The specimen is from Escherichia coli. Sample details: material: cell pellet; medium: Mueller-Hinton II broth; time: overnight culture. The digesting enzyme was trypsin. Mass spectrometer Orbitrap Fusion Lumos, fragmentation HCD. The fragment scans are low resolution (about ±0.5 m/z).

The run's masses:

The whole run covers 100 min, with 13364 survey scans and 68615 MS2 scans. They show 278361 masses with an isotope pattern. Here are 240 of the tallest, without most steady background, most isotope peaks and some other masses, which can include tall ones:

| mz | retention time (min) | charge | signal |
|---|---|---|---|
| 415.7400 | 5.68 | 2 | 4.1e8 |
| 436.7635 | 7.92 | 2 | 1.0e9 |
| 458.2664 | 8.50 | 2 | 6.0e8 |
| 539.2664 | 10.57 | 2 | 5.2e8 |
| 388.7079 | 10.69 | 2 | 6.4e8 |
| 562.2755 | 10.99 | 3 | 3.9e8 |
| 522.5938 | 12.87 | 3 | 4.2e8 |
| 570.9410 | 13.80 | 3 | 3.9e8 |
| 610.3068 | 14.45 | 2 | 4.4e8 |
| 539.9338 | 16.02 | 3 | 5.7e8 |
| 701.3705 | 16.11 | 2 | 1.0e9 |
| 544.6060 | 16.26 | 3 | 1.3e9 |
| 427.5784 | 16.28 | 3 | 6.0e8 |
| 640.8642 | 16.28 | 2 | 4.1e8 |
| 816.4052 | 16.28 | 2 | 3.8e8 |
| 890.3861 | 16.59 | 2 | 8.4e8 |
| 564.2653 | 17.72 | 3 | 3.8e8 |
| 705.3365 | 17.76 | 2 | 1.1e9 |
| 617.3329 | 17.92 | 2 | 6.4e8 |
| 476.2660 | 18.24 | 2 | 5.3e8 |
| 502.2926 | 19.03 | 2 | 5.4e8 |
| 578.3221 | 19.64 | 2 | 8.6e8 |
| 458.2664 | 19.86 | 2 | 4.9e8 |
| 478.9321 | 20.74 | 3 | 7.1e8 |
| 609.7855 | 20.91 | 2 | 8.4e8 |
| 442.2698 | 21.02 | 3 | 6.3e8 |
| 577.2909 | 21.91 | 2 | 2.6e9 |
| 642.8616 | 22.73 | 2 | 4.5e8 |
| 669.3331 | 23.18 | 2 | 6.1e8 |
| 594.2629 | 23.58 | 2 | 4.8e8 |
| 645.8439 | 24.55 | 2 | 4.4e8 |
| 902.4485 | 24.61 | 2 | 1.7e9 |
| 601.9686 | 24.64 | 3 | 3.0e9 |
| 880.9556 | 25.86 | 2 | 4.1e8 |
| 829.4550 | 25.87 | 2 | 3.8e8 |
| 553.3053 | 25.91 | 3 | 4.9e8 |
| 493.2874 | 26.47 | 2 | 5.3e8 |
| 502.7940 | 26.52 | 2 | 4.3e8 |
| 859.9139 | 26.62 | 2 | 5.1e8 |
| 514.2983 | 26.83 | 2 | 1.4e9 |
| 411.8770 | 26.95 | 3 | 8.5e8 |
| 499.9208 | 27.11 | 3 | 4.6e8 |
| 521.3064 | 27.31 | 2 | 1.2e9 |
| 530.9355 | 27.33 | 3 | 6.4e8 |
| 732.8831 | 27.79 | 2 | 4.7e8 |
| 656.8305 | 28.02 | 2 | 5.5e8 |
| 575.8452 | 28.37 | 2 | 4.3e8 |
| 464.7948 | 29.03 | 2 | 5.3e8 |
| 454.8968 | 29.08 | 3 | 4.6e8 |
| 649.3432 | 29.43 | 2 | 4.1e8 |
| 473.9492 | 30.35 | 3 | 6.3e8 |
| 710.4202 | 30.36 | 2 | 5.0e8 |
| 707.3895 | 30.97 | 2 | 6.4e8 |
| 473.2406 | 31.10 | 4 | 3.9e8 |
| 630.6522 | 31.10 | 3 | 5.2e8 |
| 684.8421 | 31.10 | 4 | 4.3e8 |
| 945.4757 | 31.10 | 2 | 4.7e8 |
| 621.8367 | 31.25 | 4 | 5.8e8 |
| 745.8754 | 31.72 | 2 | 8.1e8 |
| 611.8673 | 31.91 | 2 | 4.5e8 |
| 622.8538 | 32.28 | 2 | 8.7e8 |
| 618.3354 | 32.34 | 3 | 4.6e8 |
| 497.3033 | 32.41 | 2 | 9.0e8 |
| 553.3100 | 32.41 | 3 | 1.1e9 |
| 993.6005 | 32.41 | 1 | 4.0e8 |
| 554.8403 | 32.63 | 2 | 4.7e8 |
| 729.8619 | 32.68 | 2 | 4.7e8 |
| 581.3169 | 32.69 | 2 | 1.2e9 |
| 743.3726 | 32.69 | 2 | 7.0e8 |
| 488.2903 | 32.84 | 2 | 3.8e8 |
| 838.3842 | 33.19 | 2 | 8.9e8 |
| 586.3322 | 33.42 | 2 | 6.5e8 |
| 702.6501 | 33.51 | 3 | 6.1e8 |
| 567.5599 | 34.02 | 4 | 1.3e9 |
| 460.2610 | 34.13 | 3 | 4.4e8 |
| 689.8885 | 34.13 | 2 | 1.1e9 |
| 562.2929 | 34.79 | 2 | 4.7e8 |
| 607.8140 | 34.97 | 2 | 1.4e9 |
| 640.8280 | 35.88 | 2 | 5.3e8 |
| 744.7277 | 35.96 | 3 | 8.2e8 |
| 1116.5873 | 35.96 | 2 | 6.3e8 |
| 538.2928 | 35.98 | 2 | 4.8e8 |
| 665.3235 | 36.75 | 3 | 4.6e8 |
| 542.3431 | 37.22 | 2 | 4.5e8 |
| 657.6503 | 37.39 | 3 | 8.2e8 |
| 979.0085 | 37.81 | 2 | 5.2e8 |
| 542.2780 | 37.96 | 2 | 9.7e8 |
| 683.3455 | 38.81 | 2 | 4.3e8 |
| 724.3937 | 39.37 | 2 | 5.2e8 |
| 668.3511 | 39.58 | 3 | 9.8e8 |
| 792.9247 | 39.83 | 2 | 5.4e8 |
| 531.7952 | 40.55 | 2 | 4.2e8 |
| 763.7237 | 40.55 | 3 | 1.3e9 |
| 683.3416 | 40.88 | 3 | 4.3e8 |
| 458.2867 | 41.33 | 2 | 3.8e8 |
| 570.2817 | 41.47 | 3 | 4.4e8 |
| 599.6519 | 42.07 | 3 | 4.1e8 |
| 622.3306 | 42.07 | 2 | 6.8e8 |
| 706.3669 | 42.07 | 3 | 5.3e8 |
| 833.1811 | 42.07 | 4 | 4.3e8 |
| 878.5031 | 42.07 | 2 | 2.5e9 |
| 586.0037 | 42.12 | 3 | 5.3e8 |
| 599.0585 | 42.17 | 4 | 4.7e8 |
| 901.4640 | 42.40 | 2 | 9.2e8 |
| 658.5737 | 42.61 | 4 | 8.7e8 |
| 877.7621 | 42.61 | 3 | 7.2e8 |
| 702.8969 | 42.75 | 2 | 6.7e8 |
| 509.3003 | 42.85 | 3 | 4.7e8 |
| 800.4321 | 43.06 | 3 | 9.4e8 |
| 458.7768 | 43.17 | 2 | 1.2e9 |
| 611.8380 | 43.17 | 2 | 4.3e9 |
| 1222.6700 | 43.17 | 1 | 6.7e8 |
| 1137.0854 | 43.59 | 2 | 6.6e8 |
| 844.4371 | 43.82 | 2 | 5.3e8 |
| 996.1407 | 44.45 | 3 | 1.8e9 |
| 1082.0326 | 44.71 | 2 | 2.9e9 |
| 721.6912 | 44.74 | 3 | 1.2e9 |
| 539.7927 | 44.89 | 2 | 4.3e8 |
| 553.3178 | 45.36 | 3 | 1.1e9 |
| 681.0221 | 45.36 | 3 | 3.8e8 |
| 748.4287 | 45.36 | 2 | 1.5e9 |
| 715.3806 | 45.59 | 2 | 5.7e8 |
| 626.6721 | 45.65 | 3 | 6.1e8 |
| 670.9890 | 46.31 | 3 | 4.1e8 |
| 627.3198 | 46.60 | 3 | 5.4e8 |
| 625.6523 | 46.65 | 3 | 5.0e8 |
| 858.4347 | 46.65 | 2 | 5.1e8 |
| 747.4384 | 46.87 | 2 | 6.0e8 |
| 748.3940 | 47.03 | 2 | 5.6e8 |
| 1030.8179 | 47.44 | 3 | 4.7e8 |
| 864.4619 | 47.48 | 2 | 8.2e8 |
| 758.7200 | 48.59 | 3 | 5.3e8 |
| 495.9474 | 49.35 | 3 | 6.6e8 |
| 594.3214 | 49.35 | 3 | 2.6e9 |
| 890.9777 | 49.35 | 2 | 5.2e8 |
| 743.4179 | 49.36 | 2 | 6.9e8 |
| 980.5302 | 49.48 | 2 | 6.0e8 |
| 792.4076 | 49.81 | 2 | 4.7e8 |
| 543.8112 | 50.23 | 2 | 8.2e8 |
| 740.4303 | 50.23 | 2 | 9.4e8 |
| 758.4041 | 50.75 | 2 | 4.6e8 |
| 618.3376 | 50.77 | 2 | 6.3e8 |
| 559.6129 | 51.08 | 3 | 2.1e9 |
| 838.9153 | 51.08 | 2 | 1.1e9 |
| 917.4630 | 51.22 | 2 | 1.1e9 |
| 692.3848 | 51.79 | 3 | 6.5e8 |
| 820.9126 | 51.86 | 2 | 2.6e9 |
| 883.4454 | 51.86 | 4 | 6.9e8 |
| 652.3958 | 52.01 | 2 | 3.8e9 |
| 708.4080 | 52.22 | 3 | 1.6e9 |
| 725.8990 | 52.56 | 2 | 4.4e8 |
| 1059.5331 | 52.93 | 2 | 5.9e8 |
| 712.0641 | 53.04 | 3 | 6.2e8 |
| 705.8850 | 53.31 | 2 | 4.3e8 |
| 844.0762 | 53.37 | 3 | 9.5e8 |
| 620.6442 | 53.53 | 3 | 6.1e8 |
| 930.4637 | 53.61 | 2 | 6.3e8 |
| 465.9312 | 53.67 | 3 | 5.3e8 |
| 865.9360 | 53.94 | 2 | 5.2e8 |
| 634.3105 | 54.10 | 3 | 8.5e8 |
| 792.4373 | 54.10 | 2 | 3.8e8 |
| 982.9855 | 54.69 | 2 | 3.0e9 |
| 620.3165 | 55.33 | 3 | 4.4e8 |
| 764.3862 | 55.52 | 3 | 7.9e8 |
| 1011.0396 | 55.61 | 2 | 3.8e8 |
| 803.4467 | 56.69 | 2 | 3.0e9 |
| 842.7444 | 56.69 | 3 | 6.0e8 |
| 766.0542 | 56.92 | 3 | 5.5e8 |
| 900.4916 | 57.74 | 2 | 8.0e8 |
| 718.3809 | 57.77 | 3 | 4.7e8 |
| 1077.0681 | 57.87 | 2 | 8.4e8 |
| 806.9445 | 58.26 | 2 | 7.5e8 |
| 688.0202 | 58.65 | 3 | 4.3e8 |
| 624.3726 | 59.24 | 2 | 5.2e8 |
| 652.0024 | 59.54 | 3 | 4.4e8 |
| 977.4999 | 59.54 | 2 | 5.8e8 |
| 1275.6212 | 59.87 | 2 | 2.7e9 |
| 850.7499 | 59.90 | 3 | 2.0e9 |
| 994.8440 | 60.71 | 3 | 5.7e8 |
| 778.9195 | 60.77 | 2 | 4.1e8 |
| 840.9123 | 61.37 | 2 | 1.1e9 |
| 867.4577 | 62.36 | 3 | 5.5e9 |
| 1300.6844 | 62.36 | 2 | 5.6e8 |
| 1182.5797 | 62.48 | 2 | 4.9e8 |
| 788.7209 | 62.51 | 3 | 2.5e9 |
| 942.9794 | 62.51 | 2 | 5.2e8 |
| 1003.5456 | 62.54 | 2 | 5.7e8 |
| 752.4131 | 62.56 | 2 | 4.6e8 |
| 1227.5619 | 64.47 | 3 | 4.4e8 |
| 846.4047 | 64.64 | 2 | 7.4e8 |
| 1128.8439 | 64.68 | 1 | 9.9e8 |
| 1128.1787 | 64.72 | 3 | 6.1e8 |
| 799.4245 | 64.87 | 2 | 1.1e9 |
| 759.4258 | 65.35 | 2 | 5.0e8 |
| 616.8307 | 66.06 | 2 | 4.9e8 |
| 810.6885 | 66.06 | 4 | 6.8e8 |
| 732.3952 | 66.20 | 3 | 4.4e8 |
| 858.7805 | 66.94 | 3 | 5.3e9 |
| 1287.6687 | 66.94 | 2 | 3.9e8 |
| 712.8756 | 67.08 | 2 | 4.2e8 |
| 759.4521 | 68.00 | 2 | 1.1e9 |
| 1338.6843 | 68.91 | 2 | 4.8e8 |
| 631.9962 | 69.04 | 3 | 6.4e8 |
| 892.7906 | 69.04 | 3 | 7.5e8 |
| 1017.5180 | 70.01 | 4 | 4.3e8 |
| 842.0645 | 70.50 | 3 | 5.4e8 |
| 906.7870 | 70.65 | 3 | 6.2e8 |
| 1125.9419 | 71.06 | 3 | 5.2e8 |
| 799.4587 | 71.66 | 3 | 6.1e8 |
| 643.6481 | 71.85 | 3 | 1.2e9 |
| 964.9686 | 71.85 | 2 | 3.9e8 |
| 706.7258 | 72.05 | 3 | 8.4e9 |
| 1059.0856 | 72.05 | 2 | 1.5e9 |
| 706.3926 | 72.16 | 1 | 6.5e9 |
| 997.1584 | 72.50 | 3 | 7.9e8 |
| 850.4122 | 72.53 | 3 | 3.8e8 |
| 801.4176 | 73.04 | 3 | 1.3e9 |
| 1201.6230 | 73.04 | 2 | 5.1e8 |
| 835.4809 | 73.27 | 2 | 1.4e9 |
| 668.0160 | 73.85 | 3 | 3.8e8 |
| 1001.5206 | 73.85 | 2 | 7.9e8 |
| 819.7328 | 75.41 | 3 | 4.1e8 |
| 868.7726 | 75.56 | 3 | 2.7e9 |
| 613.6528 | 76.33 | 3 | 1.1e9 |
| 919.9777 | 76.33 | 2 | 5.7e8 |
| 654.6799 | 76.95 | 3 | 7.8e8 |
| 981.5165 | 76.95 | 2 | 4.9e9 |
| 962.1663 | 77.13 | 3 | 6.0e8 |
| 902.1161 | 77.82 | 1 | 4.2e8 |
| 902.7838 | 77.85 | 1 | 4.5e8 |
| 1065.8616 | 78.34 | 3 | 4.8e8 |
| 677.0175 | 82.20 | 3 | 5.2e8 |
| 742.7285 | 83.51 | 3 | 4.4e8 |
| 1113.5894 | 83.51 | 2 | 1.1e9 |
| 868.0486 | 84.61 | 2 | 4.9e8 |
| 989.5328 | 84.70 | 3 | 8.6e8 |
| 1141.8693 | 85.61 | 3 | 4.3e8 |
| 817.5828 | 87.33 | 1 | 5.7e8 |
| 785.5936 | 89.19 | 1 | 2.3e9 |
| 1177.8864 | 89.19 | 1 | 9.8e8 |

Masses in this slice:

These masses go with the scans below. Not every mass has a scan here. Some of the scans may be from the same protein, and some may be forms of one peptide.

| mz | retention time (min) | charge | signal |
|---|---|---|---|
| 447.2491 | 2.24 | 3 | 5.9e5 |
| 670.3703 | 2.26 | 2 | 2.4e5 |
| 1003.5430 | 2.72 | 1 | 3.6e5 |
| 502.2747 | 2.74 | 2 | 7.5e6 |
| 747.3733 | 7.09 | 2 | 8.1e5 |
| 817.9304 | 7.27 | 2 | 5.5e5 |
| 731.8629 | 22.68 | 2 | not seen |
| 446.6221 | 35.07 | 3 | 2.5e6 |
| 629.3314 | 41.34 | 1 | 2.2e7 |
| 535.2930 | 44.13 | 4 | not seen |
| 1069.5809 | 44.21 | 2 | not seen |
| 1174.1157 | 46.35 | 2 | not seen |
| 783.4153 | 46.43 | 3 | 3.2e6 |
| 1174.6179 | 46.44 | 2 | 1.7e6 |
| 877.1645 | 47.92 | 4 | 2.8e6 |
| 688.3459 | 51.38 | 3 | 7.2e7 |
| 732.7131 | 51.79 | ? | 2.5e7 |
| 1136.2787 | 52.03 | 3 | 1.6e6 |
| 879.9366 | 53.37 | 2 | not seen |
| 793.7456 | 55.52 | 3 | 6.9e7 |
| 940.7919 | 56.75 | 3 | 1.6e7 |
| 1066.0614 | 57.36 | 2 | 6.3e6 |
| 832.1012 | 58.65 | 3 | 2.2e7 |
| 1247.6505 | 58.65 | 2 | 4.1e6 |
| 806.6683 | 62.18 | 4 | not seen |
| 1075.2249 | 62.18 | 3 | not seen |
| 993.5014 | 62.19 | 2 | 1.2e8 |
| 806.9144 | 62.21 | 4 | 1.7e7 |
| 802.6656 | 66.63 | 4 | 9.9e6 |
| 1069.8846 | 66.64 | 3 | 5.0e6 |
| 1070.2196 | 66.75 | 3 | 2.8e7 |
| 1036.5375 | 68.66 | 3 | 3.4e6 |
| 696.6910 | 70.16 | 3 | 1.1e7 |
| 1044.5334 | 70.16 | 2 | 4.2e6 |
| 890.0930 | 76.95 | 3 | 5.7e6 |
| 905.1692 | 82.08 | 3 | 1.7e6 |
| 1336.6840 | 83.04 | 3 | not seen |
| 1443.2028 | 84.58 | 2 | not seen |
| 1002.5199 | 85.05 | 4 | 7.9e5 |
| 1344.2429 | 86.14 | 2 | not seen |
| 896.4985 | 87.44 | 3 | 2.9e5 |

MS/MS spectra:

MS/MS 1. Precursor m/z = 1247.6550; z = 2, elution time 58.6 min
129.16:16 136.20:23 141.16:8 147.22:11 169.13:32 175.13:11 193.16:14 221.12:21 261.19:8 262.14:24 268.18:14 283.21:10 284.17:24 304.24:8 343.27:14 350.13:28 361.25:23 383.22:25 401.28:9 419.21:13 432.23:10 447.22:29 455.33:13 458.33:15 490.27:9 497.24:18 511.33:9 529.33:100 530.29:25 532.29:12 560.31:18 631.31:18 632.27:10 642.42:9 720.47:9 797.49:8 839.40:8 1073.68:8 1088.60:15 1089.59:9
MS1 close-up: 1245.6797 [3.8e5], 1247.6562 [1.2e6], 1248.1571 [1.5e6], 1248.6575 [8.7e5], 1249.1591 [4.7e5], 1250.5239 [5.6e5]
Fragment annotation:
147.22 → y1
262.14 → y2
361.25 → y3
432.23 → y4
529.33 → y5
642.42 → y6
1088.60 → y10
221.12 → b2
350.13 → b3
497.24 → b4
839.40 → b7
129.16 → y1-H2O
343.27 → y3-H2O
511.33 → y5-H2O
193.16 → a2
136.20 → Imm-Y
530.29 → y5 isotope
1089.59 → y10 isotope
Best hit: GYEFINDIKGGVIPGEYIPAVDK
ID confidence: 90%
Other possibilities: none found
Source protein: Elongation factor G (fusA, P0A6N0)

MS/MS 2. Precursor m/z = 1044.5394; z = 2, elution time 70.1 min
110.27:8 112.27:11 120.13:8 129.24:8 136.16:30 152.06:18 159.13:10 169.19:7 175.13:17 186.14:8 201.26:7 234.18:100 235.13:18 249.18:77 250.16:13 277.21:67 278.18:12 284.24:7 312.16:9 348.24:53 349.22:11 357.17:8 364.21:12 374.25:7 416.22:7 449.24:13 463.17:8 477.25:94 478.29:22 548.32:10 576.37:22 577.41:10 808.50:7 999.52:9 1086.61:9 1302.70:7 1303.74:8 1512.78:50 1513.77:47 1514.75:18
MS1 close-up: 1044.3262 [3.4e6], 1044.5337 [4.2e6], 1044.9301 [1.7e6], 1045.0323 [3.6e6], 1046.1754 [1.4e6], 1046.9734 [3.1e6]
Fragment annotation:
175.13 → y1
416.22 → y3
808.50 → y7
1086.61 → y9
1302.70 → y11
1512.78 → y13
277.21 → b2
348.24 → b3
477.25 → b4
576.37 → b5
112.27 → a1
249.18 → a2
449.24 → a4
548.32 → a5
110.27 → Imm-H
120.13 → Imm-F
136.16 → Imm-Y
478.29 → b4 isotope
577.41 → b5 isotope
1513.77 → y13 isotope
Best hit: (+26.02)-IHAEVPLSEMFGYATQLR
ID confidence: 90%
Other possibilities: none found
Source protein: Elongation factor G (fusA, P0A6N0)

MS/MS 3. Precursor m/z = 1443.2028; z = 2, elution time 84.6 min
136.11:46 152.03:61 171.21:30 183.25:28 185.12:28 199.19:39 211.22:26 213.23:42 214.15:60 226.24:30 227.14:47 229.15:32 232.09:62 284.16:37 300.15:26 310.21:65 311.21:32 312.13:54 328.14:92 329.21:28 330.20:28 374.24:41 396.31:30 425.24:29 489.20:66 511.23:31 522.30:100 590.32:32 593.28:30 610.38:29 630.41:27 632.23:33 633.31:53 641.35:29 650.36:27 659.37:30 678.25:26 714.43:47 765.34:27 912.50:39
Fragment annotation:
310.21 → y2
425.24 → y3
522.30 → y4
650.36 → y5
765.34 → y6
912.50 → y7
214.15 → b2
328.14 → b3
610.38 → b6-NH3
300.15 → a3
136.11 → Imm-Y
Best hit: VNNIGEIAAAGADMFVAGSAIFDQPDYK with an M+1 precursor
ID confidence: 90%
Other possibilities: none found
Source protein: Ribulose-phosphate 3-epimerase (rpe, P0AG09)

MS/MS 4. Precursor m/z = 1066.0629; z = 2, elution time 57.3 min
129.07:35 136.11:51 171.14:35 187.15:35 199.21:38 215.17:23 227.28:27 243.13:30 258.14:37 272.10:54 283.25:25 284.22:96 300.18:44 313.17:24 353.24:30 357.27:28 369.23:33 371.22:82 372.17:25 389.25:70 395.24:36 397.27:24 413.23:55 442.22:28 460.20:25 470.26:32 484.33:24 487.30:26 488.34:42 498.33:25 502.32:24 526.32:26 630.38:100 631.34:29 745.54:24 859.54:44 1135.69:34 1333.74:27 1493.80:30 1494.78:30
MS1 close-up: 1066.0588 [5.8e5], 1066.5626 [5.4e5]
Fragment annotation:
389.25 → y3
488.34 → y4
745.54 → y7
187.15 → b2
129.07 → y1-H2O
258.14 → y2-H2O
284.22 → b3-H2O
371.22 → b4-H2O
470.26 → b5-H2O
460.20 → a5
372.17 → b4-H2O isotope
Best hit: VSDSVLASEIQGEAGSLVIEK
ID confidence: 55%
Other possibilities: none found
Source protein: Uncharacterized oxidoreductase YgjR (ygjR, P42599), if the peptide is right

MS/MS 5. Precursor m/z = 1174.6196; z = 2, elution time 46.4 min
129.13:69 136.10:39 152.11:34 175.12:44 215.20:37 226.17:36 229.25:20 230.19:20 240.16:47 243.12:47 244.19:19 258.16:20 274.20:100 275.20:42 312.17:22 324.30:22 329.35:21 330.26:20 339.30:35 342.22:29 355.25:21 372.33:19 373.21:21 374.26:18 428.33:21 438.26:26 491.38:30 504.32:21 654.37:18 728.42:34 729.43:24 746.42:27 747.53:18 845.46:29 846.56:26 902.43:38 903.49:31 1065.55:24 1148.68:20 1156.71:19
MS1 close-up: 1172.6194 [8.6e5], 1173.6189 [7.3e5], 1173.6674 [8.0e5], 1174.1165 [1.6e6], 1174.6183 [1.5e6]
Fragment annotation:
491.38 → y4
845.46 → y7
902.43 → y8
1065.55 → y9
243.12 → b2
342.22 → b3
746.42 → b6
129.13 → y1-H2O
373.21 → y3-NH3
324.30 → b3-H2O
728.42 → b6-H2O
215.20 → a2
136.10 → Imm-Y
Best hit: ELVEKFPQIVVYGPQETQDK with an M+1 precursor
ID confidence: 90%
Other possibilities: none found
Source protein: Hydroxyacylglutathione hydrolase (gloB, P0AC85)

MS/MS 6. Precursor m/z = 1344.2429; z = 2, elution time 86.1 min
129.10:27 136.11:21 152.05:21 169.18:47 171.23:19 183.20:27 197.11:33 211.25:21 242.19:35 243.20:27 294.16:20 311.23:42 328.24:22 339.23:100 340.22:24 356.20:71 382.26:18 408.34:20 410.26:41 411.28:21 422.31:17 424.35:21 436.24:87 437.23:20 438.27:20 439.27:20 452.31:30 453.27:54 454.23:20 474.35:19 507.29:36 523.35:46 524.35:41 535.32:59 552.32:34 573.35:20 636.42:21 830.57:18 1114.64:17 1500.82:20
Fragment annotation:
474.35 → y4
573.35 → y5
830.57 → y8
1114.64 → y10
1500.82 → y14
171.23 → b2
242.19 → b3
356.20 → b4
453.27 → b5
552.32 → b6
129.10 → y1-H2O
339.23 → b4-NH3
436.24 → b5-NH3
535.32 → b6-NH3
328.24 → a4
437.23 → b5-NH3 isotope
454.23 → b5 isotope
Best hit: LGANPVPLQLAIGAEEHFTGVVDLVK
ID confidence: 90%
Other possibilities: none found
Source protein: Elongation factor G (fusA, P0A6N0)

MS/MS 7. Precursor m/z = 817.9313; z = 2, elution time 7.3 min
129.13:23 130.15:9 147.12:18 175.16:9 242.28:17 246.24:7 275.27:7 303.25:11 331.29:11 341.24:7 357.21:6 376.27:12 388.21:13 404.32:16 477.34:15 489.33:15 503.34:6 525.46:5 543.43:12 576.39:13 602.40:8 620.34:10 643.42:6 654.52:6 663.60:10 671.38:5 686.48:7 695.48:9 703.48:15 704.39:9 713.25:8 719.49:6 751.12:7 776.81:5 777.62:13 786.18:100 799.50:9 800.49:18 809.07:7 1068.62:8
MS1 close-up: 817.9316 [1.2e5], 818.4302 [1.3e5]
Fragment annotation:
147.12 → y1
246.24 → y2
303.25 → y3
404.32 → y4
503.34 → y5
719.49 → y7
602.40 → b5
695.48 → b13 2+
129.13 → a1 or y1-H2O
809.07 → precursor-H2O 2+
Best hit: RGM(+15.99)LKGQESEVTGVK
ID confidence: 99%
Other possibilities: none found
Source protein: Elongation factor G (fusA, P0A6N0)

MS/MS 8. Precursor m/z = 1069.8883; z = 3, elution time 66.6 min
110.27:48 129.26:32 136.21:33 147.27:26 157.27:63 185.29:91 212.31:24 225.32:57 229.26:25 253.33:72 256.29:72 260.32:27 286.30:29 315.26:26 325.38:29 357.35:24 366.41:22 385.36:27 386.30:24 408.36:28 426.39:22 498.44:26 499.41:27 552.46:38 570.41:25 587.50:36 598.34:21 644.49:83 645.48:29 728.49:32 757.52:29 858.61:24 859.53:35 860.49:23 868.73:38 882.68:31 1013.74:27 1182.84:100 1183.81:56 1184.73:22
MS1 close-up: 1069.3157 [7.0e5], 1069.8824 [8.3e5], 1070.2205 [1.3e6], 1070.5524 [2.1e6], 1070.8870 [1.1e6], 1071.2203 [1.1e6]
Fragment annotation:
147.27 → y1
260.32 → y2
587.50 → y5
644.49 → y6
858.61 → y8
1182.84 → y11
185.29 → b2
256.29 → b3
570.41 → b7
882.68 → b17 2+
1013.74 → b19 2+
129.26 → y1-H2O
366.41 → b5-H2O
552.46 → b7-H2O
157.27 → a2
110.27 → Imm-H
136.21 → Imm-Y
645.48 → y6 isotope
1183.81 → y11 isotope
Best hit: ALAAGADVVHFDVMDNHYVPNLTIGPMVLK
ID confidence: 90%
Other possibilities: none found
Source protein: Ribulose-phosphate 3-epimerase (rpe, P0AG09)

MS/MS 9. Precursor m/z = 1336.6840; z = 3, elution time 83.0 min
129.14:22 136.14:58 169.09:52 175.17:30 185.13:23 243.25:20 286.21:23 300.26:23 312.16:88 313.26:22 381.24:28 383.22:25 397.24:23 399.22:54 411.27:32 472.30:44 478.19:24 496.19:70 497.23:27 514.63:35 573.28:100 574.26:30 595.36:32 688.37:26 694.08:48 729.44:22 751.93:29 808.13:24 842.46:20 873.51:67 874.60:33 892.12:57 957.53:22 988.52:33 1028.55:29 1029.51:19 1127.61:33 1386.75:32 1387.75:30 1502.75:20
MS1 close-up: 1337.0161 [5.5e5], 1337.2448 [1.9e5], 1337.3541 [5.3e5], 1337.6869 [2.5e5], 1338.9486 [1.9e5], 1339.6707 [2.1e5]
Fragment annotation:
175.17 → y1
472.30 → y4
573.28 → y5
688.37 → y6
873.51 → y8
988.52 → y9
1386.75 → y13
694.08 → y13 2+
808.13 → y15 2+
892.12 → y17 2+
243.25 → b2
300.26 → b3
399.22 → b4
729.44 → b7
842.46 → b8
957.53 → b9
1028.55 → b10
1127.61 → b11
286.21 → y2-H2O
381.24 → b4-H2O
136.14 → Imm-Y
574.26 → y5 isotope
874.60 → y8 isotope
1029.51 → b10 isotope
1387.75 → y13 isotope
Best hit: NKGVQAMLDAVIDYLPSPVDVPAIN(+0.98)GILDDGKDTPAER
ID confidence: 40%
Other possibilities: none found
Source protein: Elongation factor G (fusA, P0A6N0), if the peptide is right

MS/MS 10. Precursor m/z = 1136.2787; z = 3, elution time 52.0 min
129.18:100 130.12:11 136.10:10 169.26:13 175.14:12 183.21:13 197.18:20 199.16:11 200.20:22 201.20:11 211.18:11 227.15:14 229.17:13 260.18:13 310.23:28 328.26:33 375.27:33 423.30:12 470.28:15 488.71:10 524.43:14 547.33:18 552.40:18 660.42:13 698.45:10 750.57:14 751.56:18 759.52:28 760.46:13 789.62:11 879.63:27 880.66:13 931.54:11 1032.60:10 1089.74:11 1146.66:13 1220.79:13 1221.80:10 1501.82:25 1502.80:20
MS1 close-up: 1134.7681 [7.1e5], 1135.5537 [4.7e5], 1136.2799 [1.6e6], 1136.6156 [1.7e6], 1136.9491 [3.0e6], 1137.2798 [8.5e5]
Fragment annotation:
175.14 → y1
375.27 → y3
547.33 → y5
660.42 → y6
759.52 → y7
931.54 → y9
1032.60 → y10
1146.66 → y11
1501.82 → y14
751.56 → y14 2+
200.20 → b2
328.26 → b3
524.43 → b5
750.57 → b7
879.63 → b8
1089.74 → b10
1220.79 → b11
183.21 → b2-NH3
310.23 → b3-H2O
760.46 → y7 isotope
880.66 → b8 isotope
1221.80 → b11 isotope
1502.80 → y14 isotope
Best hit: KAKPVLLEPIMKVEVETPEENTGDVIGDLSR
ID confidence: 99%
Other possibilities: none found
Source protein: Elongation factor G (fusA, P0A6N0)

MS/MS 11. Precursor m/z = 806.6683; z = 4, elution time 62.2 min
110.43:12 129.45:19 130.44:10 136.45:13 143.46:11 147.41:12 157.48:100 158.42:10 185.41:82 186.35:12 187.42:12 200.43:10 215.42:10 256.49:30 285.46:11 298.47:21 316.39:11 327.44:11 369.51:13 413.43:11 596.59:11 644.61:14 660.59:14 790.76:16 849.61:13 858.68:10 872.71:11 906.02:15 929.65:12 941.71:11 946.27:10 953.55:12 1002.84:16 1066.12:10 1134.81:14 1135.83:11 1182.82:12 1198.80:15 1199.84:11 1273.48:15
Against scan 8, the neutral mass is about 16.00 Da heavier. Shared peaks include that scan's b2, b3, y1, y6, y8 and y11.
Fragment annotation:
147.41 → y1
644.61 → y6
858.68 → y8
1182.82 → y11
185.41 → b2
256.49 → b3
327.44 → b4
157.48 → a2
110.43 → Imm-H
136.45 → Imm-Y
Best hit: ALAAGADVVHFDVM(+15.99)DNHYVPNLTIGPMVLK
ID confidence: 75%
Other possibilities: ALAAGADVVHFDVMDNHYVPNLTIGPM(+15.99)VLK, probability 15%
Source protein: Ribulose-phosphate 3-epimerase (rpe, P0AG09)

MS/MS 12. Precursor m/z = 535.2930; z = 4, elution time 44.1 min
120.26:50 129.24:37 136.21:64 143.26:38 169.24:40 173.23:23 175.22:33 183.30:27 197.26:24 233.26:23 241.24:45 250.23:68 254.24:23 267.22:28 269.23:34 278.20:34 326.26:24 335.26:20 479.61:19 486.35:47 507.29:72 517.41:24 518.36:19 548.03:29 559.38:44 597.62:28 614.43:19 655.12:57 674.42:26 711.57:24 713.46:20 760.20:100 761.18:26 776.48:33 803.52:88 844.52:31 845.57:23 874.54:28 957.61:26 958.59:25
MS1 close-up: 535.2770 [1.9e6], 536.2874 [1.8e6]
Fragment annotation:
175.22 → y1
486.35 → y4
614.43 → y5
713.46 → y6
844.52 → y7
957.61 → y8
479.61 → y8 2+
548.03 → y9 2+
597.62 → y10 2+
655.12 → y11 2+
711.57 → y12 2+
760.20 → y13 2+
507.29 → y13 3+
278.20 → b2
335.26 → b3
250.23 → a2
136.21 → Imm-Y
Best hit: NYGITAPIDVHLMVKPVDR
ID confidence: 99%
Other possibilities: none found
Source protein: Ribulose-phosphate 3-epimerase (rpe, P0AG09)

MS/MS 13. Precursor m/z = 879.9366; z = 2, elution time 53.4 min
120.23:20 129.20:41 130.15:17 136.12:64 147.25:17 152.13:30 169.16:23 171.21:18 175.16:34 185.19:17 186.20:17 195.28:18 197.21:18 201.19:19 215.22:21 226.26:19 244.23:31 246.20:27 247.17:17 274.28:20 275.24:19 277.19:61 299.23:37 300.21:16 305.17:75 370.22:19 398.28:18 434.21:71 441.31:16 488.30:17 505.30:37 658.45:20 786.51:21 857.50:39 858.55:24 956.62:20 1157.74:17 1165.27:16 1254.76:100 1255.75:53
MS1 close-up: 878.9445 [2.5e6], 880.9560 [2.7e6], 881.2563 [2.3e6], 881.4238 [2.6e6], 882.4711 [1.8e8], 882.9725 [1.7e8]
Fragment annotation:
175.16 → y1
246.20 → y2
488.30 → y4
658.45 → y6
786.51 → y7
857.50 → y8
956.62 → y9
1157.74 → y11
1254.76 → y12
305.17 → b2
434.21 → b3
505.30 → b4
277.19 → a2
136.12 → Imm-Y
858.55 → y8 isotope
1255.75 → y12 isotope
Best hit: (+26.02)-YDEAPSNVAQAVIEAR
ID confidence: 90%
Other possibilities: none found
Source protein: Elongation factor G (fusA, P0A6N0)

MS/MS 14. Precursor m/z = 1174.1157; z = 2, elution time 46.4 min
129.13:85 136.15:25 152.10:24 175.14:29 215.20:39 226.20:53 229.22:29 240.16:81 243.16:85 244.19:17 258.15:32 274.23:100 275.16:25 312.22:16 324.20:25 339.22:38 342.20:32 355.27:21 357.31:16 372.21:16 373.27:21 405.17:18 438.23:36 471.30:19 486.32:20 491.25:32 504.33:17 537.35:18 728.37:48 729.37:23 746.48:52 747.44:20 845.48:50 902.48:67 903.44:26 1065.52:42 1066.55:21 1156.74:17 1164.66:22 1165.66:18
Fragment annotation:
491.25 → y4
845.48 → y7
902.48 → y8
1065.52 → y9
1164.66 → y10
243.16 → b2
342.20 → b3
471.30 → b4
746.48 → b6
129.13 → y1-H2O
372.21 → y3-H2O
373.27 → y3-NH3
324.20 → b3-H2O
728.37 → b6-H2O
215.20 → a2
136.15 → Imm-Y
747.44 → b6 isotope
903.44 → y8 isotope
Best hit: ELVEKFPQIVVYGPQETQDK
ID confidence: 90%
Other possibilities: none found
Source protein: Hydroxyacylglutathione hydrolase (gloB, P0AC85)

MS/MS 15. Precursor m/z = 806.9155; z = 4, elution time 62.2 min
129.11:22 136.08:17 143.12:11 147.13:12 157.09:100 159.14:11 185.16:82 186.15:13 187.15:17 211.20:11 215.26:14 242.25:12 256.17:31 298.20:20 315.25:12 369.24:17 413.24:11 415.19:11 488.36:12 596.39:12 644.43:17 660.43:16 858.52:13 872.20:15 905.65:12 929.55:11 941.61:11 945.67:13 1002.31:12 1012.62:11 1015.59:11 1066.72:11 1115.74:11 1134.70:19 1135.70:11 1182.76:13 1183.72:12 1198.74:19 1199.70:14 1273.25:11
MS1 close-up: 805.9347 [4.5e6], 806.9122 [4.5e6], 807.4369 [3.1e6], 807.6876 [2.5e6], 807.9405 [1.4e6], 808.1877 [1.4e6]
Fragment annotation:
147.13 → y1
644.43 → y6
858.52 → y8
1182.76 → y11
185.16 → b2
256.17 → b3
905.65 → b10
129.11 → y1-H2O
242.25 → y2-H2O
1012.62 → b19-H2O 2+
157.09 → a2
136.08 → Imm-Y
Best hit: ALAAGADVVHFDVM(+15.99)DNHYVPNLTIGPMVLK with an M+1 precursor
ID confidence: 55%
Other possibilities: none found
Source protein: Ribulose-phosphate 3-epimerase (rpe, P0AG09), if the peptide is right

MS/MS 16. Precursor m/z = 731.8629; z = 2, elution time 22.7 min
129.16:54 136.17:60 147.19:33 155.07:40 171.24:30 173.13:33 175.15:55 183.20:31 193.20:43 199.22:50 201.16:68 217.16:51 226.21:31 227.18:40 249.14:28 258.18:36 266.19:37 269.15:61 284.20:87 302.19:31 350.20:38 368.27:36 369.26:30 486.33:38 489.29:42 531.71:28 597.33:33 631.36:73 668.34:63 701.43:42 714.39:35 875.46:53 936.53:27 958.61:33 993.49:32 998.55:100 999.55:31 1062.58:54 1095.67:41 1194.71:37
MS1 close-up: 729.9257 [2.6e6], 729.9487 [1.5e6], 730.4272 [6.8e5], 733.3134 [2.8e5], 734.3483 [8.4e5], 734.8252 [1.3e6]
Fragment annotation: none
Best hit: unidentified

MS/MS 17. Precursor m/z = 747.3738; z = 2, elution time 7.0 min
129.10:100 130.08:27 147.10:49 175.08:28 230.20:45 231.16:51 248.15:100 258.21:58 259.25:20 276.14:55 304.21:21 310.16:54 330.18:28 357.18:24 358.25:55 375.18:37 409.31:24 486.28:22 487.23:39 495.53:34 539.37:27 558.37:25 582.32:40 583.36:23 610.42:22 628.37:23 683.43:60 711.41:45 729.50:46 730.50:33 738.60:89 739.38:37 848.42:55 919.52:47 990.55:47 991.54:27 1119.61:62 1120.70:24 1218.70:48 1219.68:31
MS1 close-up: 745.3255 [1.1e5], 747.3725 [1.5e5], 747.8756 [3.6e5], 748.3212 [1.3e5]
Fragment annotation:
147.10 → y1
310.16 → y2
582.32 → y5
711.41 → y6
848.42 → y7
919.52 → y8
990.55 → y9
1119.61 → y10
1218.70 → y11
683.43 → y12 2+
276.14 → b2
375.18 → b3
129.10 → y1-H2O
258.21 → b2-H2O
357.18 → b3-H2O
358.25 → b3-NH3
486.28 → b4-H2O
487.23 → b4-NH3
558.37 → b5-NH3
628.37 → b6-H2O
248.15 → a2
738.60 → precursor-H2O 2+
991.54 → y9 isotope
1120.70 → y10 isotope
1219.68 → y11 isotope
Best hit: QFVEAAHESGKYK
ID confidence: 99%
Other possibilities: none found
Source protein: Uncharacterized oxidoreductase YgjR (ygjR, P42599)

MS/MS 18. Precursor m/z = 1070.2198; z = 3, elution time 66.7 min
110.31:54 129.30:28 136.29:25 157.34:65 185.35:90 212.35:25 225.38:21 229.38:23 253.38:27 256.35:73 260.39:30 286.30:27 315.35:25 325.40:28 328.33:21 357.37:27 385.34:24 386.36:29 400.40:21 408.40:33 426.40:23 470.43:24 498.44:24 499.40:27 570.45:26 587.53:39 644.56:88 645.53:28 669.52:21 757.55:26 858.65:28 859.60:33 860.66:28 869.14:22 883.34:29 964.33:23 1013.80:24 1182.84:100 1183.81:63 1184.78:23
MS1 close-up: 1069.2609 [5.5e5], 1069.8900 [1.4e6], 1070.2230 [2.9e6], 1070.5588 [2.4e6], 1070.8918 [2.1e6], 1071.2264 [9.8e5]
Fragment annotation:
260.39 → y2
587.53 → y5
644.56 → y6
858.65 → y8
1182.84 → y11
185.35 → b2
256.35 → b3
570.45 → b7
669.52 → b8
964.33 → b18 2+
1013.80 → b19 2+
129.30 → y1-H2O
157.34 → a2
110.31 → Imm-H
136.29 → Imm-Y
645.53 → y6 isotope
1183.81 → y11 isotope
Best hit: ALAAGADVVHFDVMDNHYVPNLTIGPMVLK with an M+1 precursor
ID confidence: 70%
Other possibilities: ALAAGADVVHFDVMDN(+0.98)HYVPNLTIGPMVLK, probability 15%
Source protein: Ribulose-phosphate 3-epimerase (rpe, P0AG09)

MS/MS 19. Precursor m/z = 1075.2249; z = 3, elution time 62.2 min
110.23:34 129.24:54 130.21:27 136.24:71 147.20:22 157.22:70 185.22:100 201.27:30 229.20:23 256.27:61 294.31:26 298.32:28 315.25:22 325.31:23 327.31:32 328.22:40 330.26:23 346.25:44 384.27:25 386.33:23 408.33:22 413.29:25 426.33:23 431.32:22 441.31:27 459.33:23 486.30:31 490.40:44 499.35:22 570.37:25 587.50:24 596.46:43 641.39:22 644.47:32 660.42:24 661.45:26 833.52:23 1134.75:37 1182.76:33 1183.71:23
Against scan 8, the neutral mass is about 16.01 Da heavier. The peaks in common include that scan's b2, b3, b7, y1, y5, y6 and y11.
Fragment annotation:
147.20 → y1
490.40 → y4
587.50 → y5
294.31 → y5 2+
644.47 → y6
486.30 → y9 2+
1182.76 → y11
185.22 → b2
256.27 → b3
327.31 → b4
384.27 → b5
570.37 → b7
129.24 → y1-H2O
157.22 → a2
641.39 → a8 or y12 2+
110.23 → Imm-H
136.24 → Imm-Y
Best hit: ALAAGADVVHFDVM(+15.99)DNHYVPNLTIGPMVLK
ID confidence: 90%
Other possibilities: none found
Source protein: Ribulose-phosphate 3-epimerase (rpe, P0AG09)

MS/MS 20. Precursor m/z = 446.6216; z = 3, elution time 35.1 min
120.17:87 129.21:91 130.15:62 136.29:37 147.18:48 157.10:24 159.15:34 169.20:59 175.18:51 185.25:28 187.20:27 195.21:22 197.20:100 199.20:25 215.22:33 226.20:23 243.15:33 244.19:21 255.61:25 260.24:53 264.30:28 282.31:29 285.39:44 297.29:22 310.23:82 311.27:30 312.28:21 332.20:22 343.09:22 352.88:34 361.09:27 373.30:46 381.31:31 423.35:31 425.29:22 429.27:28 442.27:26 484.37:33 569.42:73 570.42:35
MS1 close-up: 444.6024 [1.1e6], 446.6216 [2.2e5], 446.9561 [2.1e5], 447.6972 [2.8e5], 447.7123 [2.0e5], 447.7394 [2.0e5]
Fragment annotation:
147.18 → y1
260.24 → y2
373.30 → y3
187.20 → y3 2+
569.42 → y5
442.27 → b4
570.42 → y5 isotope
Best hit: AKNQITLPVILK
ID confidence: 99%
Other possibilities: none found
Source protein: Hydroxyacylglutathione hydrolase (gloB, P0AC85)

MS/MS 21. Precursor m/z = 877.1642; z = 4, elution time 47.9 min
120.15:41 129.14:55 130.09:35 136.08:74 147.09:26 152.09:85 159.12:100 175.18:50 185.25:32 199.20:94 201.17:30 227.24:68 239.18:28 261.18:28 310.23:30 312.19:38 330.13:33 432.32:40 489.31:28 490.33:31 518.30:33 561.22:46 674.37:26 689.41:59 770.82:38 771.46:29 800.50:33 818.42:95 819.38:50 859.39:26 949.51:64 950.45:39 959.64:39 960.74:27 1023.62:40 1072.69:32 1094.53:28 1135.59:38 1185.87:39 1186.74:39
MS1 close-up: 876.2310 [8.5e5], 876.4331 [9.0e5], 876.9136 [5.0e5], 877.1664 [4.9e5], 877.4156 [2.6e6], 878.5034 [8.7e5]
Fragment annotation:
175.18 → y1
432.32 → y3
561.22 → y4
689.41 → y5
818.42 → y6
949.51 → y7
1135.59 → y8
227.24 → b2
1185.87 → b22 2+
199.20 → a2
120.15 → Imm-F
136.08 → Imm-Y
159.12 → Imm-W
819.38 → y6 isotope
950.45 → y7 isotope
Best hit: ILFYTGVNHKIGEVHDGAATMDWMEQEQER with an M+1 precursor
ID confidence: 80%
Other possibilities: ILFYTGVN(+0.98)HKIGEVHDGAATMDWMEQEQER, probability 5%
Source protein: Elongation factor G (fusA, P0A6N0)

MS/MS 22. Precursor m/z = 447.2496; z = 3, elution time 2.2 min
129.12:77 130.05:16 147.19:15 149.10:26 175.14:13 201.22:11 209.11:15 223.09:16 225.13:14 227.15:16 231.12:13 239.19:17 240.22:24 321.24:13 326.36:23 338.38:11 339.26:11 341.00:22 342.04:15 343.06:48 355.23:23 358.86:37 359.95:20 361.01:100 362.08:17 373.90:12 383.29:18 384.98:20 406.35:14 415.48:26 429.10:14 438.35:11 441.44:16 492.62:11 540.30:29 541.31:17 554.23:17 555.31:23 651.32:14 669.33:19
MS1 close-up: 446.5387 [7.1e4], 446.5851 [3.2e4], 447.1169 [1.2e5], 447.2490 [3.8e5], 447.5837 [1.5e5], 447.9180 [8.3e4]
Fragment annotation:
147.19 → y1
355.23 → y3
540.30 → y5
669.33 → y6
384.98 → y7 2+
239.19 → b2-H2O
554.23 → b5-H2O
129.12 → y1-H2O or b2 2+
441.44 → precursor-H2O 3+
Best hit: QKVTDVEGKHAK
ID confidence: 99%
Other possibilities: none found
Source protein: Elongation factor G (fusA, P0A6N0)

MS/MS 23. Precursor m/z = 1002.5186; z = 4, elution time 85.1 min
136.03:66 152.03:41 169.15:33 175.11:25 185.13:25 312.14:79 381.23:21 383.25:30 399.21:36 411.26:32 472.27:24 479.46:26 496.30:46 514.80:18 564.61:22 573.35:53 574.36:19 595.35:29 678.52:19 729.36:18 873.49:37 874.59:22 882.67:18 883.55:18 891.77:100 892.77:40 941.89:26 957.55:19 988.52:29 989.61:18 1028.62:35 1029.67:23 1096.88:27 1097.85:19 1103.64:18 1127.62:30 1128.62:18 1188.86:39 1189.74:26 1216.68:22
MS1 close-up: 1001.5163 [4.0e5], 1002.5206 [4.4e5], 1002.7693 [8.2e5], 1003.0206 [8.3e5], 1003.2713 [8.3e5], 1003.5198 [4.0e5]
Fragment annotation:
175.11 → y1
472.27 → y4
573.35 → y5
873.49 → y8
988.52 → y9
1103.64 → y10
1216.68 → y11
891.77 → y17 2+
1096.88 → y21 2+
1188.86 → y23 2+
399.21 → b4
729.36 → b7
957.55 → b9
479.46 → b9 2+
1028.62 → b10
514.80 → b10 2+
1127.62 → b11
564.61 → b11 2+
678.52 → b13 2+
381.23 → b4-H2O
136.03 → Imm-Y
574.36 → y5 isotope
874.59 → y8 isotope
989.61 → y9 isotope
1029.67 → b10 isotope
1128.62 → b11 isotope
Best hit: NKGVQAMLDAVIDYLPSPVDVPAINGILDDGKDTPAER
ID confidence: 90%
Other possibilities: none found
Source protein: Elongation factor G (fusA, P0A6N0)

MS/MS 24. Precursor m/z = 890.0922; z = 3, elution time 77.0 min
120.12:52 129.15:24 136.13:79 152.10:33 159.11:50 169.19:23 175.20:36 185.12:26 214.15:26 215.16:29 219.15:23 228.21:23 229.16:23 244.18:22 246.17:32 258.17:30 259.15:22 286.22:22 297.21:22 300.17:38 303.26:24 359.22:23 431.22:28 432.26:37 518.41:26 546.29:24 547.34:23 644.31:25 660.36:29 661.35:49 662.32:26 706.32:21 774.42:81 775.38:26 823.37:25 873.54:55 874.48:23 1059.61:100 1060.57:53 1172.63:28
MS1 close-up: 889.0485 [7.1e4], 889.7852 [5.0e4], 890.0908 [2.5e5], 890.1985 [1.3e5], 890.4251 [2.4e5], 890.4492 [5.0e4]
Fragment annotation:
175.20 → y1
303.26 → y3
152.10 → y3 2+
432.26 → y4
547.34 → y5
661.35 → y6
774.42 → y7
873.54 → y8
1059.61 → y9
1172.63 → y10
246.17 → b2
359.22 → b3
214.15 → y2-H2O
215.16 → y2-NH3
286.22 → y3-NH3
644.31 → y6-NH3
120.12 → Imm-F
136.13 → Imm-Y
159.11 → Imm-W
662.32 → y6 isotope
775.38 → y7 isotope
874.48 → y8 isotope
1060.57 → y9 isotope
Best hit: MNLNSIPAFDDNYIWVLNDEAGR with an M+1 precursor
ID confidence: 95%
Other possibilities: none found
Source protein: Hydroxyacylglutathione hydrolase (gloB, P0AC85)

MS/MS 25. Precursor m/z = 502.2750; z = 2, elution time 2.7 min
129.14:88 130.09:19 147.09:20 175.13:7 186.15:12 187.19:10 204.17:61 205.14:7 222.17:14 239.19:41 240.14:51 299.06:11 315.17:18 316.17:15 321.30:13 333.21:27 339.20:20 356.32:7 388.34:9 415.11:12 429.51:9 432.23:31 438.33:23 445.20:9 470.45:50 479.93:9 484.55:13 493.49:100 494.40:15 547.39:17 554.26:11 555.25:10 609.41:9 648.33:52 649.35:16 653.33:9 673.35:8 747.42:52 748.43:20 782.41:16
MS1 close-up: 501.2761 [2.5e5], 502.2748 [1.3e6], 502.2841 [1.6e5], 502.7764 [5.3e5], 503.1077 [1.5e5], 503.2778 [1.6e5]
Compared with scan 22, the neutral mass is about 336.19 Da lighter. Recurring here: that scan's y1. Shifted by that mass: that scan's y5 to 204.17 (y2 here), y6 to 333.21 (y3 here).
Fragment annotation:
147.09 → y1
204.17 → y2
333.21 → y3
432.23 → y4
547.39 → y5
648.33 → y6
747.42 → y7
438.33 → y8 2+
356.32 → b3
129.14 → y1-H2O
186.15 → y2-H2O
315.17 → y3-H2O
239.19 → b2-H2O
240.14 → b2-NH3
339.20 → b3-NH3
554.26 → b5-H2O
653.33 → b6-H2O
782.41 → b7-H2O
493.49 → precursor-H2O 2+
649.35 → y6 isotope
748.43 → y7 isotope
Best hit: QKVTDVEGK
ID confidence: 99%
Other possibilities: none found
Source protein: Elongation factor G (fusA, P0A6N0)

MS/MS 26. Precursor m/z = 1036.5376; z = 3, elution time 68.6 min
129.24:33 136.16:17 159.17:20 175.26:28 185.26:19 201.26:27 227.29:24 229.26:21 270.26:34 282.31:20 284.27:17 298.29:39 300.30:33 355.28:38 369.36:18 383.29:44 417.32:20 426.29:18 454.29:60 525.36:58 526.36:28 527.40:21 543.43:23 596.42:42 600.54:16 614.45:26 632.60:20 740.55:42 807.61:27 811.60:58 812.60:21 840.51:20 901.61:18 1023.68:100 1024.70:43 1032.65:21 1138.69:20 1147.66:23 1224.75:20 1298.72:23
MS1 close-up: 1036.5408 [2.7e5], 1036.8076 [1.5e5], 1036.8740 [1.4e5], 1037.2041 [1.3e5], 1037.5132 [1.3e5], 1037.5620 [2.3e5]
Fragment annotation:
175.26 → y1
417.32 → y3
740.55 → y6
811.60 → y7
1023.68 → y9
1138.69 → y10
1298.72 → y11
270.26 → b3
383.29 → b4
454.29 → b5
525.36 → b6
596.42 → b7
426.29 → a5
355.28 → a4 or b8 2+
812.60 → y7 isotope
1024.70 → y9 isotope
Best hit: (+26.02)-AGDIAAAIGLKDVTTGDTLC(+57.02)DPDAPIILER
ID confidence: 40%
Other possibilities: none found
Source protein: Elongation factor G (fusA, P0A6N0), if the peptide is right

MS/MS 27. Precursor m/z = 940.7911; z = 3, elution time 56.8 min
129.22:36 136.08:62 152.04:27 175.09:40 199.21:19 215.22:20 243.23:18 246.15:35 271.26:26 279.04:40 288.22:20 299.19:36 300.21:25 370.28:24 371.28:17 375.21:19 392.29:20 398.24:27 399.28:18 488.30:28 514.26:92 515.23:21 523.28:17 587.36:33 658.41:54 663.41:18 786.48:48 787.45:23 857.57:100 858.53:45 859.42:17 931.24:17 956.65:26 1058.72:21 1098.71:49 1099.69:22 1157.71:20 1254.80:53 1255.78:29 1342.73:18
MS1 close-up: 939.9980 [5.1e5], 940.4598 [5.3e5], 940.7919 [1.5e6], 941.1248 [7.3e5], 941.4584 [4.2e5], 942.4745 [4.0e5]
Fragment annotation:
175.09 → y1
246.15 → y2
375.21 → y3
488.30 → y4
587.36 → y5
658.41 → y6
786.48 → y7
857.57 → y8
956.65 → y9
1254.80 → y12
663.41 → y13 2+
931.24 → y17 2+
1157.71 → y11 or b21-H2O 2+
136.08 → Imm-Y
787.45 → y7 isotope
858.53 → y8 isotope
1255.78 → y12 isotope
Best hit: ASYTM(+15.99)EFLKYDEAPSNVAQAVIEAR with an M+1 precursor
ID confidence: 90%
Other possibilities: none found
Source protein: Elongation factor G (fusA, P0A6N0)

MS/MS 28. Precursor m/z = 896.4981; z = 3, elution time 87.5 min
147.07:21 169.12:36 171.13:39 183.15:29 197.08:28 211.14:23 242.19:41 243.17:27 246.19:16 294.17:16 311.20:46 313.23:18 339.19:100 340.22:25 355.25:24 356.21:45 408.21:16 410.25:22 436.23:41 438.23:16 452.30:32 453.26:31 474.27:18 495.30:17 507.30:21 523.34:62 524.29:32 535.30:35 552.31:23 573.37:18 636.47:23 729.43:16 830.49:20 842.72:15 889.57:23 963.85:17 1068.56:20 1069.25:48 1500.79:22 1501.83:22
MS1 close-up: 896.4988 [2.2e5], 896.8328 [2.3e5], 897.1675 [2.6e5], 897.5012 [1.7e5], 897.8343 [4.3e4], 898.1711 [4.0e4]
The same neutral mass as scan 6, at another charge. Recurring here: that scan's b2, b3, b4, b6, y4, y5, y8 and y14.
Fragment annotation:
147.07 → y1
246.19 → y2
474.27 → y4
573.37 → y5
729.43 → y7
830.49 → y8
1500.79 → y14
842.72 → y16 2+
963.85 → y18 2+
1068.56 → y20 2+
171.13 → b2
242.19 → b3
356.21 → b4
552.31 → b6
339.19 → b4-NH3
436.23 → b5-NH3
535.30 → b6-NH3
1501.83 → y14 isotope
Best hit: LGANPVPLQLAIGAEEHFTGVVDLVK
ID confidence: 99%
Other possibilities: none found
Source protein: Elongation factor G (fusA, P0A6N0)

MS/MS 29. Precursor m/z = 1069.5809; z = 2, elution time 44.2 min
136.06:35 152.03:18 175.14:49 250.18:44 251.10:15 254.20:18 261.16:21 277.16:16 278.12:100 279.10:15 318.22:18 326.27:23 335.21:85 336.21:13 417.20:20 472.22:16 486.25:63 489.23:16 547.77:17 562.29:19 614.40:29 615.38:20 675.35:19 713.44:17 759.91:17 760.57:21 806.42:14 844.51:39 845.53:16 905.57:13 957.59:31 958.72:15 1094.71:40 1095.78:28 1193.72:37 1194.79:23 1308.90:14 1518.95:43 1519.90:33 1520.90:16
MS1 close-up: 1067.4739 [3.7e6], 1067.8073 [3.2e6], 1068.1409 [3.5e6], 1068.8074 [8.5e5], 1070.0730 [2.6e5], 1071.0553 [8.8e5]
The same neutral mass as scan 12, in a different charge state and at about the same time. Recurring here: that scan's y1, y4, y5, y6, y7, y8, y9 2+ and y13 2+.
Fragment annotation:
175.14 → y1
486.25 → y4
614.40 → y5
713.44 → y6
844.51 → y7
957.59 → y8
1094.71 → y9
547.77 → y9 2+
1193.72 → y10
1308.90 → y11
1518.95 → y13
759.91 → y13 2+
278.12 → b2
335.21 → b3
261.16 → b2-NH3
318.22 → b3-NH3
250.18 → a2
136.06 → Imm-Y
845.53 → y7 isotope
958.72 → y8 isotope
1095.78 → y9 isotope
1194.79 → y10 isotope
1519.90 → y13 isotope
Best hit: NYGITAPIDVHLMVKPVDR
ID confidence: 99%
Other possibilities: none found
Source protein: Ribulose-phosphate 3-epimerase (rpe, P0AG09)

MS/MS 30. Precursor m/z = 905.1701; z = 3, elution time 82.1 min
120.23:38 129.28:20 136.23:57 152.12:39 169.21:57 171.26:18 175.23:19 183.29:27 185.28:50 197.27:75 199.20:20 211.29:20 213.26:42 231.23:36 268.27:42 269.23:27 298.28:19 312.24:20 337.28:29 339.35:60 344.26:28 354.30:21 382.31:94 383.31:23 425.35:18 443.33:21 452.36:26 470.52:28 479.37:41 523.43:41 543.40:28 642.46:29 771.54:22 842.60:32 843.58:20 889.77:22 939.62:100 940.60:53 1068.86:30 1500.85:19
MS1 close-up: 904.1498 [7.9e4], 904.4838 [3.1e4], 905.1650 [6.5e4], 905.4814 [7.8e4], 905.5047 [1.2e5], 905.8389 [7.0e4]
Fragment annotation:
1500.85 → y14
1068.86 → y20 2+
197.27 → b2
268.27 → b3
382.31 → b4
479.37 → b5
129.28 → y1-H2O
771.54 → b8-NH3
169.21 → a2
354.30 → a4
120.23 → Imm-F
383.31 → b4 isotope
Best hit: (+26.02)-LGANPVPLQLAIGAEEHFTGVVDLVK
ID confidence: 40%
Other possibilities: none found
Source protein: Elongation factor G (fusA, P0A6N0), if the peptide is right

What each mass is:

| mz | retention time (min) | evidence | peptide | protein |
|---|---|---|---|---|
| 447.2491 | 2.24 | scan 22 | QKVTDVEGKHAK | fusA |
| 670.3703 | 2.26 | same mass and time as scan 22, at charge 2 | QKVTDVEGKHAK | fusA |
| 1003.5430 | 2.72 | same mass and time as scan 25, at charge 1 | QKVTDVEGK | fusA |
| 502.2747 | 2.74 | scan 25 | QKVTDVEGK | fusA |
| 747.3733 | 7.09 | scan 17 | QFVEAAHESGKYK | ygjR |
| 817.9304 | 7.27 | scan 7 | RGM(+15.99)LKGQESEVTGVK | fusA |
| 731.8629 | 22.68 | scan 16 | not assigned | - |
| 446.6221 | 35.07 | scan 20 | AKNQITLPVILK | gloB |
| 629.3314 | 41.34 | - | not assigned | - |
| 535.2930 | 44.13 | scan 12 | NYGITAPIDVHLMVKPVDR | rpe |
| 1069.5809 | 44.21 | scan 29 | NYGITAPIDVHLMVKPVDR | rpe |
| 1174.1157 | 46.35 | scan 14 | ELVEKFPQIVVYGPQETQDK | gloB |
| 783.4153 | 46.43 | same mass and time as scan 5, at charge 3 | ELVEKFPQIVVYGPQETQDK with an M+1 precursor | gloB |
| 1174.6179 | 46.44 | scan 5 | ELVEKFPQIVVYGPQETQDK with an M+1 precursor | gloB |
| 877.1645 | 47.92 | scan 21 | ILFYTGVNHKIGEVHDGAATMDWMEQEQER with an M+1 precursor (uncertain) | fusA |
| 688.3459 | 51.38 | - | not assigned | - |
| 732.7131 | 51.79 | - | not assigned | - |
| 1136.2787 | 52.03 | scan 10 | KAKPVLLEPIMKVEVETPEENTGDVIGDLSR | fusA |
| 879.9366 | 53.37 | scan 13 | (+26.02)-YDEAPSNVAQAVIEAR | fusA |
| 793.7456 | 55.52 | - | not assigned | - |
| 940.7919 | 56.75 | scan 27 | ASYTM(+15.99)EFLKYDEAPSNVAQAVIEAR with an M+1 precursor | fusA |
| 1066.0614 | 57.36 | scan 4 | VSDSVLASEIQGEAGSLVIEK (uncertain) | ygjR, if the peptide is right |
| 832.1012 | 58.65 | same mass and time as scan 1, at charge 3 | GYEFINDIKGGVIPGEYIPAVDK | fusA |
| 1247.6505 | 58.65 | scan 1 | GYEFINDIKGGVIPGEYIPAVDK | fusA |
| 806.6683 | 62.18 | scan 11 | ALAAGADVVHFDVM(+15.99)DNHYVPNLTIGPMVLK (site uncertain) | rpe |
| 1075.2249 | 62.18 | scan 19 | ALAAGADVVHFDVM(+15.99)DNHYVPNLTIGPMVLK | rpe |
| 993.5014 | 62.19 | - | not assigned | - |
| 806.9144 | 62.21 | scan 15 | ALAAGADVVHFDVM(+15.99)DNHYVPNLTIGPMVLK with an M+1 precursor (uncertain) | rpe, if the peptide is right |
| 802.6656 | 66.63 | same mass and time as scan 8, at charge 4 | ALAAGADVVHFDVMDNHYVPNLTIGPMVLK | rpe |
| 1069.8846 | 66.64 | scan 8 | ALAAGADVVHFDVMDNHYVPNLTIGPMVLK | rpe |
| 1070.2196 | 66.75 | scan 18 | ALAAGADVVHFDVMDNHYVPNLTIGPMVLK with an M+1 precursor (uncertain) | rpe |
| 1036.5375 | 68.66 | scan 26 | (+26.02)-AGDIAAAIGLKDVTTGDTLC(+57.02)DPDAPIILER (only a guess) | fusA, if the peptide is right |
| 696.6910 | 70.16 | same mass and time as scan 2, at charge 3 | (+26.02)-IHAEVPLSEMFGYATQLR | fusA |
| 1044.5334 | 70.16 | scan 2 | (+26.02)-IHAEVPLSEMFGYATQLR | fusA |
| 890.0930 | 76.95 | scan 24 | MNLNSIPAFDDNYIWVLNDEAGR with an M+1 precursor | gloB |
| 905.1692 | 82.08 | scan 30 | (+26.02)-LGANPVPLQLAIGAEEHFTGVVDLVK (only a guess) | fusA, if the peptide is right |
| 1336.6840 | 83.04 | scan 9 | NKGVQAMLDAVIDYLPSPVDVPAIN(+0.98)GILDDGKDTPAER (only a guess) | fusA, if the peptide is right |
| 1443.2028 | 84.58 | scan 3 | VNNIGEIAAAGADMFVAGSAIFDQPDYK with an M+1 precursor | rpe |
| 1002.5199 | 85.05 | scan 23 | NKGVQAMLDAVIDYLPSPVDVPAINGILDDGKDTPAER | fusA |
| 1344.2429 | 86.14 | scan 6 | LGANPVPLQLAIGAEEHFTGVVDLVK | fusA |
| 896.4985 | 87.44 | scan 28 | LGANPVPLQLAIGAEEHFTGVVDLVK | fusA |

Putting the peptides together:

- Scans 1, 2, 6, 7, 10, 13, 21, 22, 23, 25, 27 and 28: 11 peptides of Elongation factor G (fusA, P0A6N0). These scans cover residues 30-59, 162-187, 272-309, 496-507, 533-555, 607-637, 639-671 and 678-702 of its 704 residues. Scans 9, 26 and 30 may belong here too.
- Scans 3, 8, 11, 12, 18, 19 and 29: 3 peptides of Ribulose-phosphate 3-epimerase (rpe, P0AG09). These scans cover residues 25-54, 58-76 and 182-209 of its 225 residues. Scan 15 may belong here too.
- Scans 5, 14, 20 and 24: 3 peptides of Hydroxyacylglutathione hydrolase (gloB, P0AC85). These scans cover residues 1-23, 64-83 and 197-208 of its 251 residues.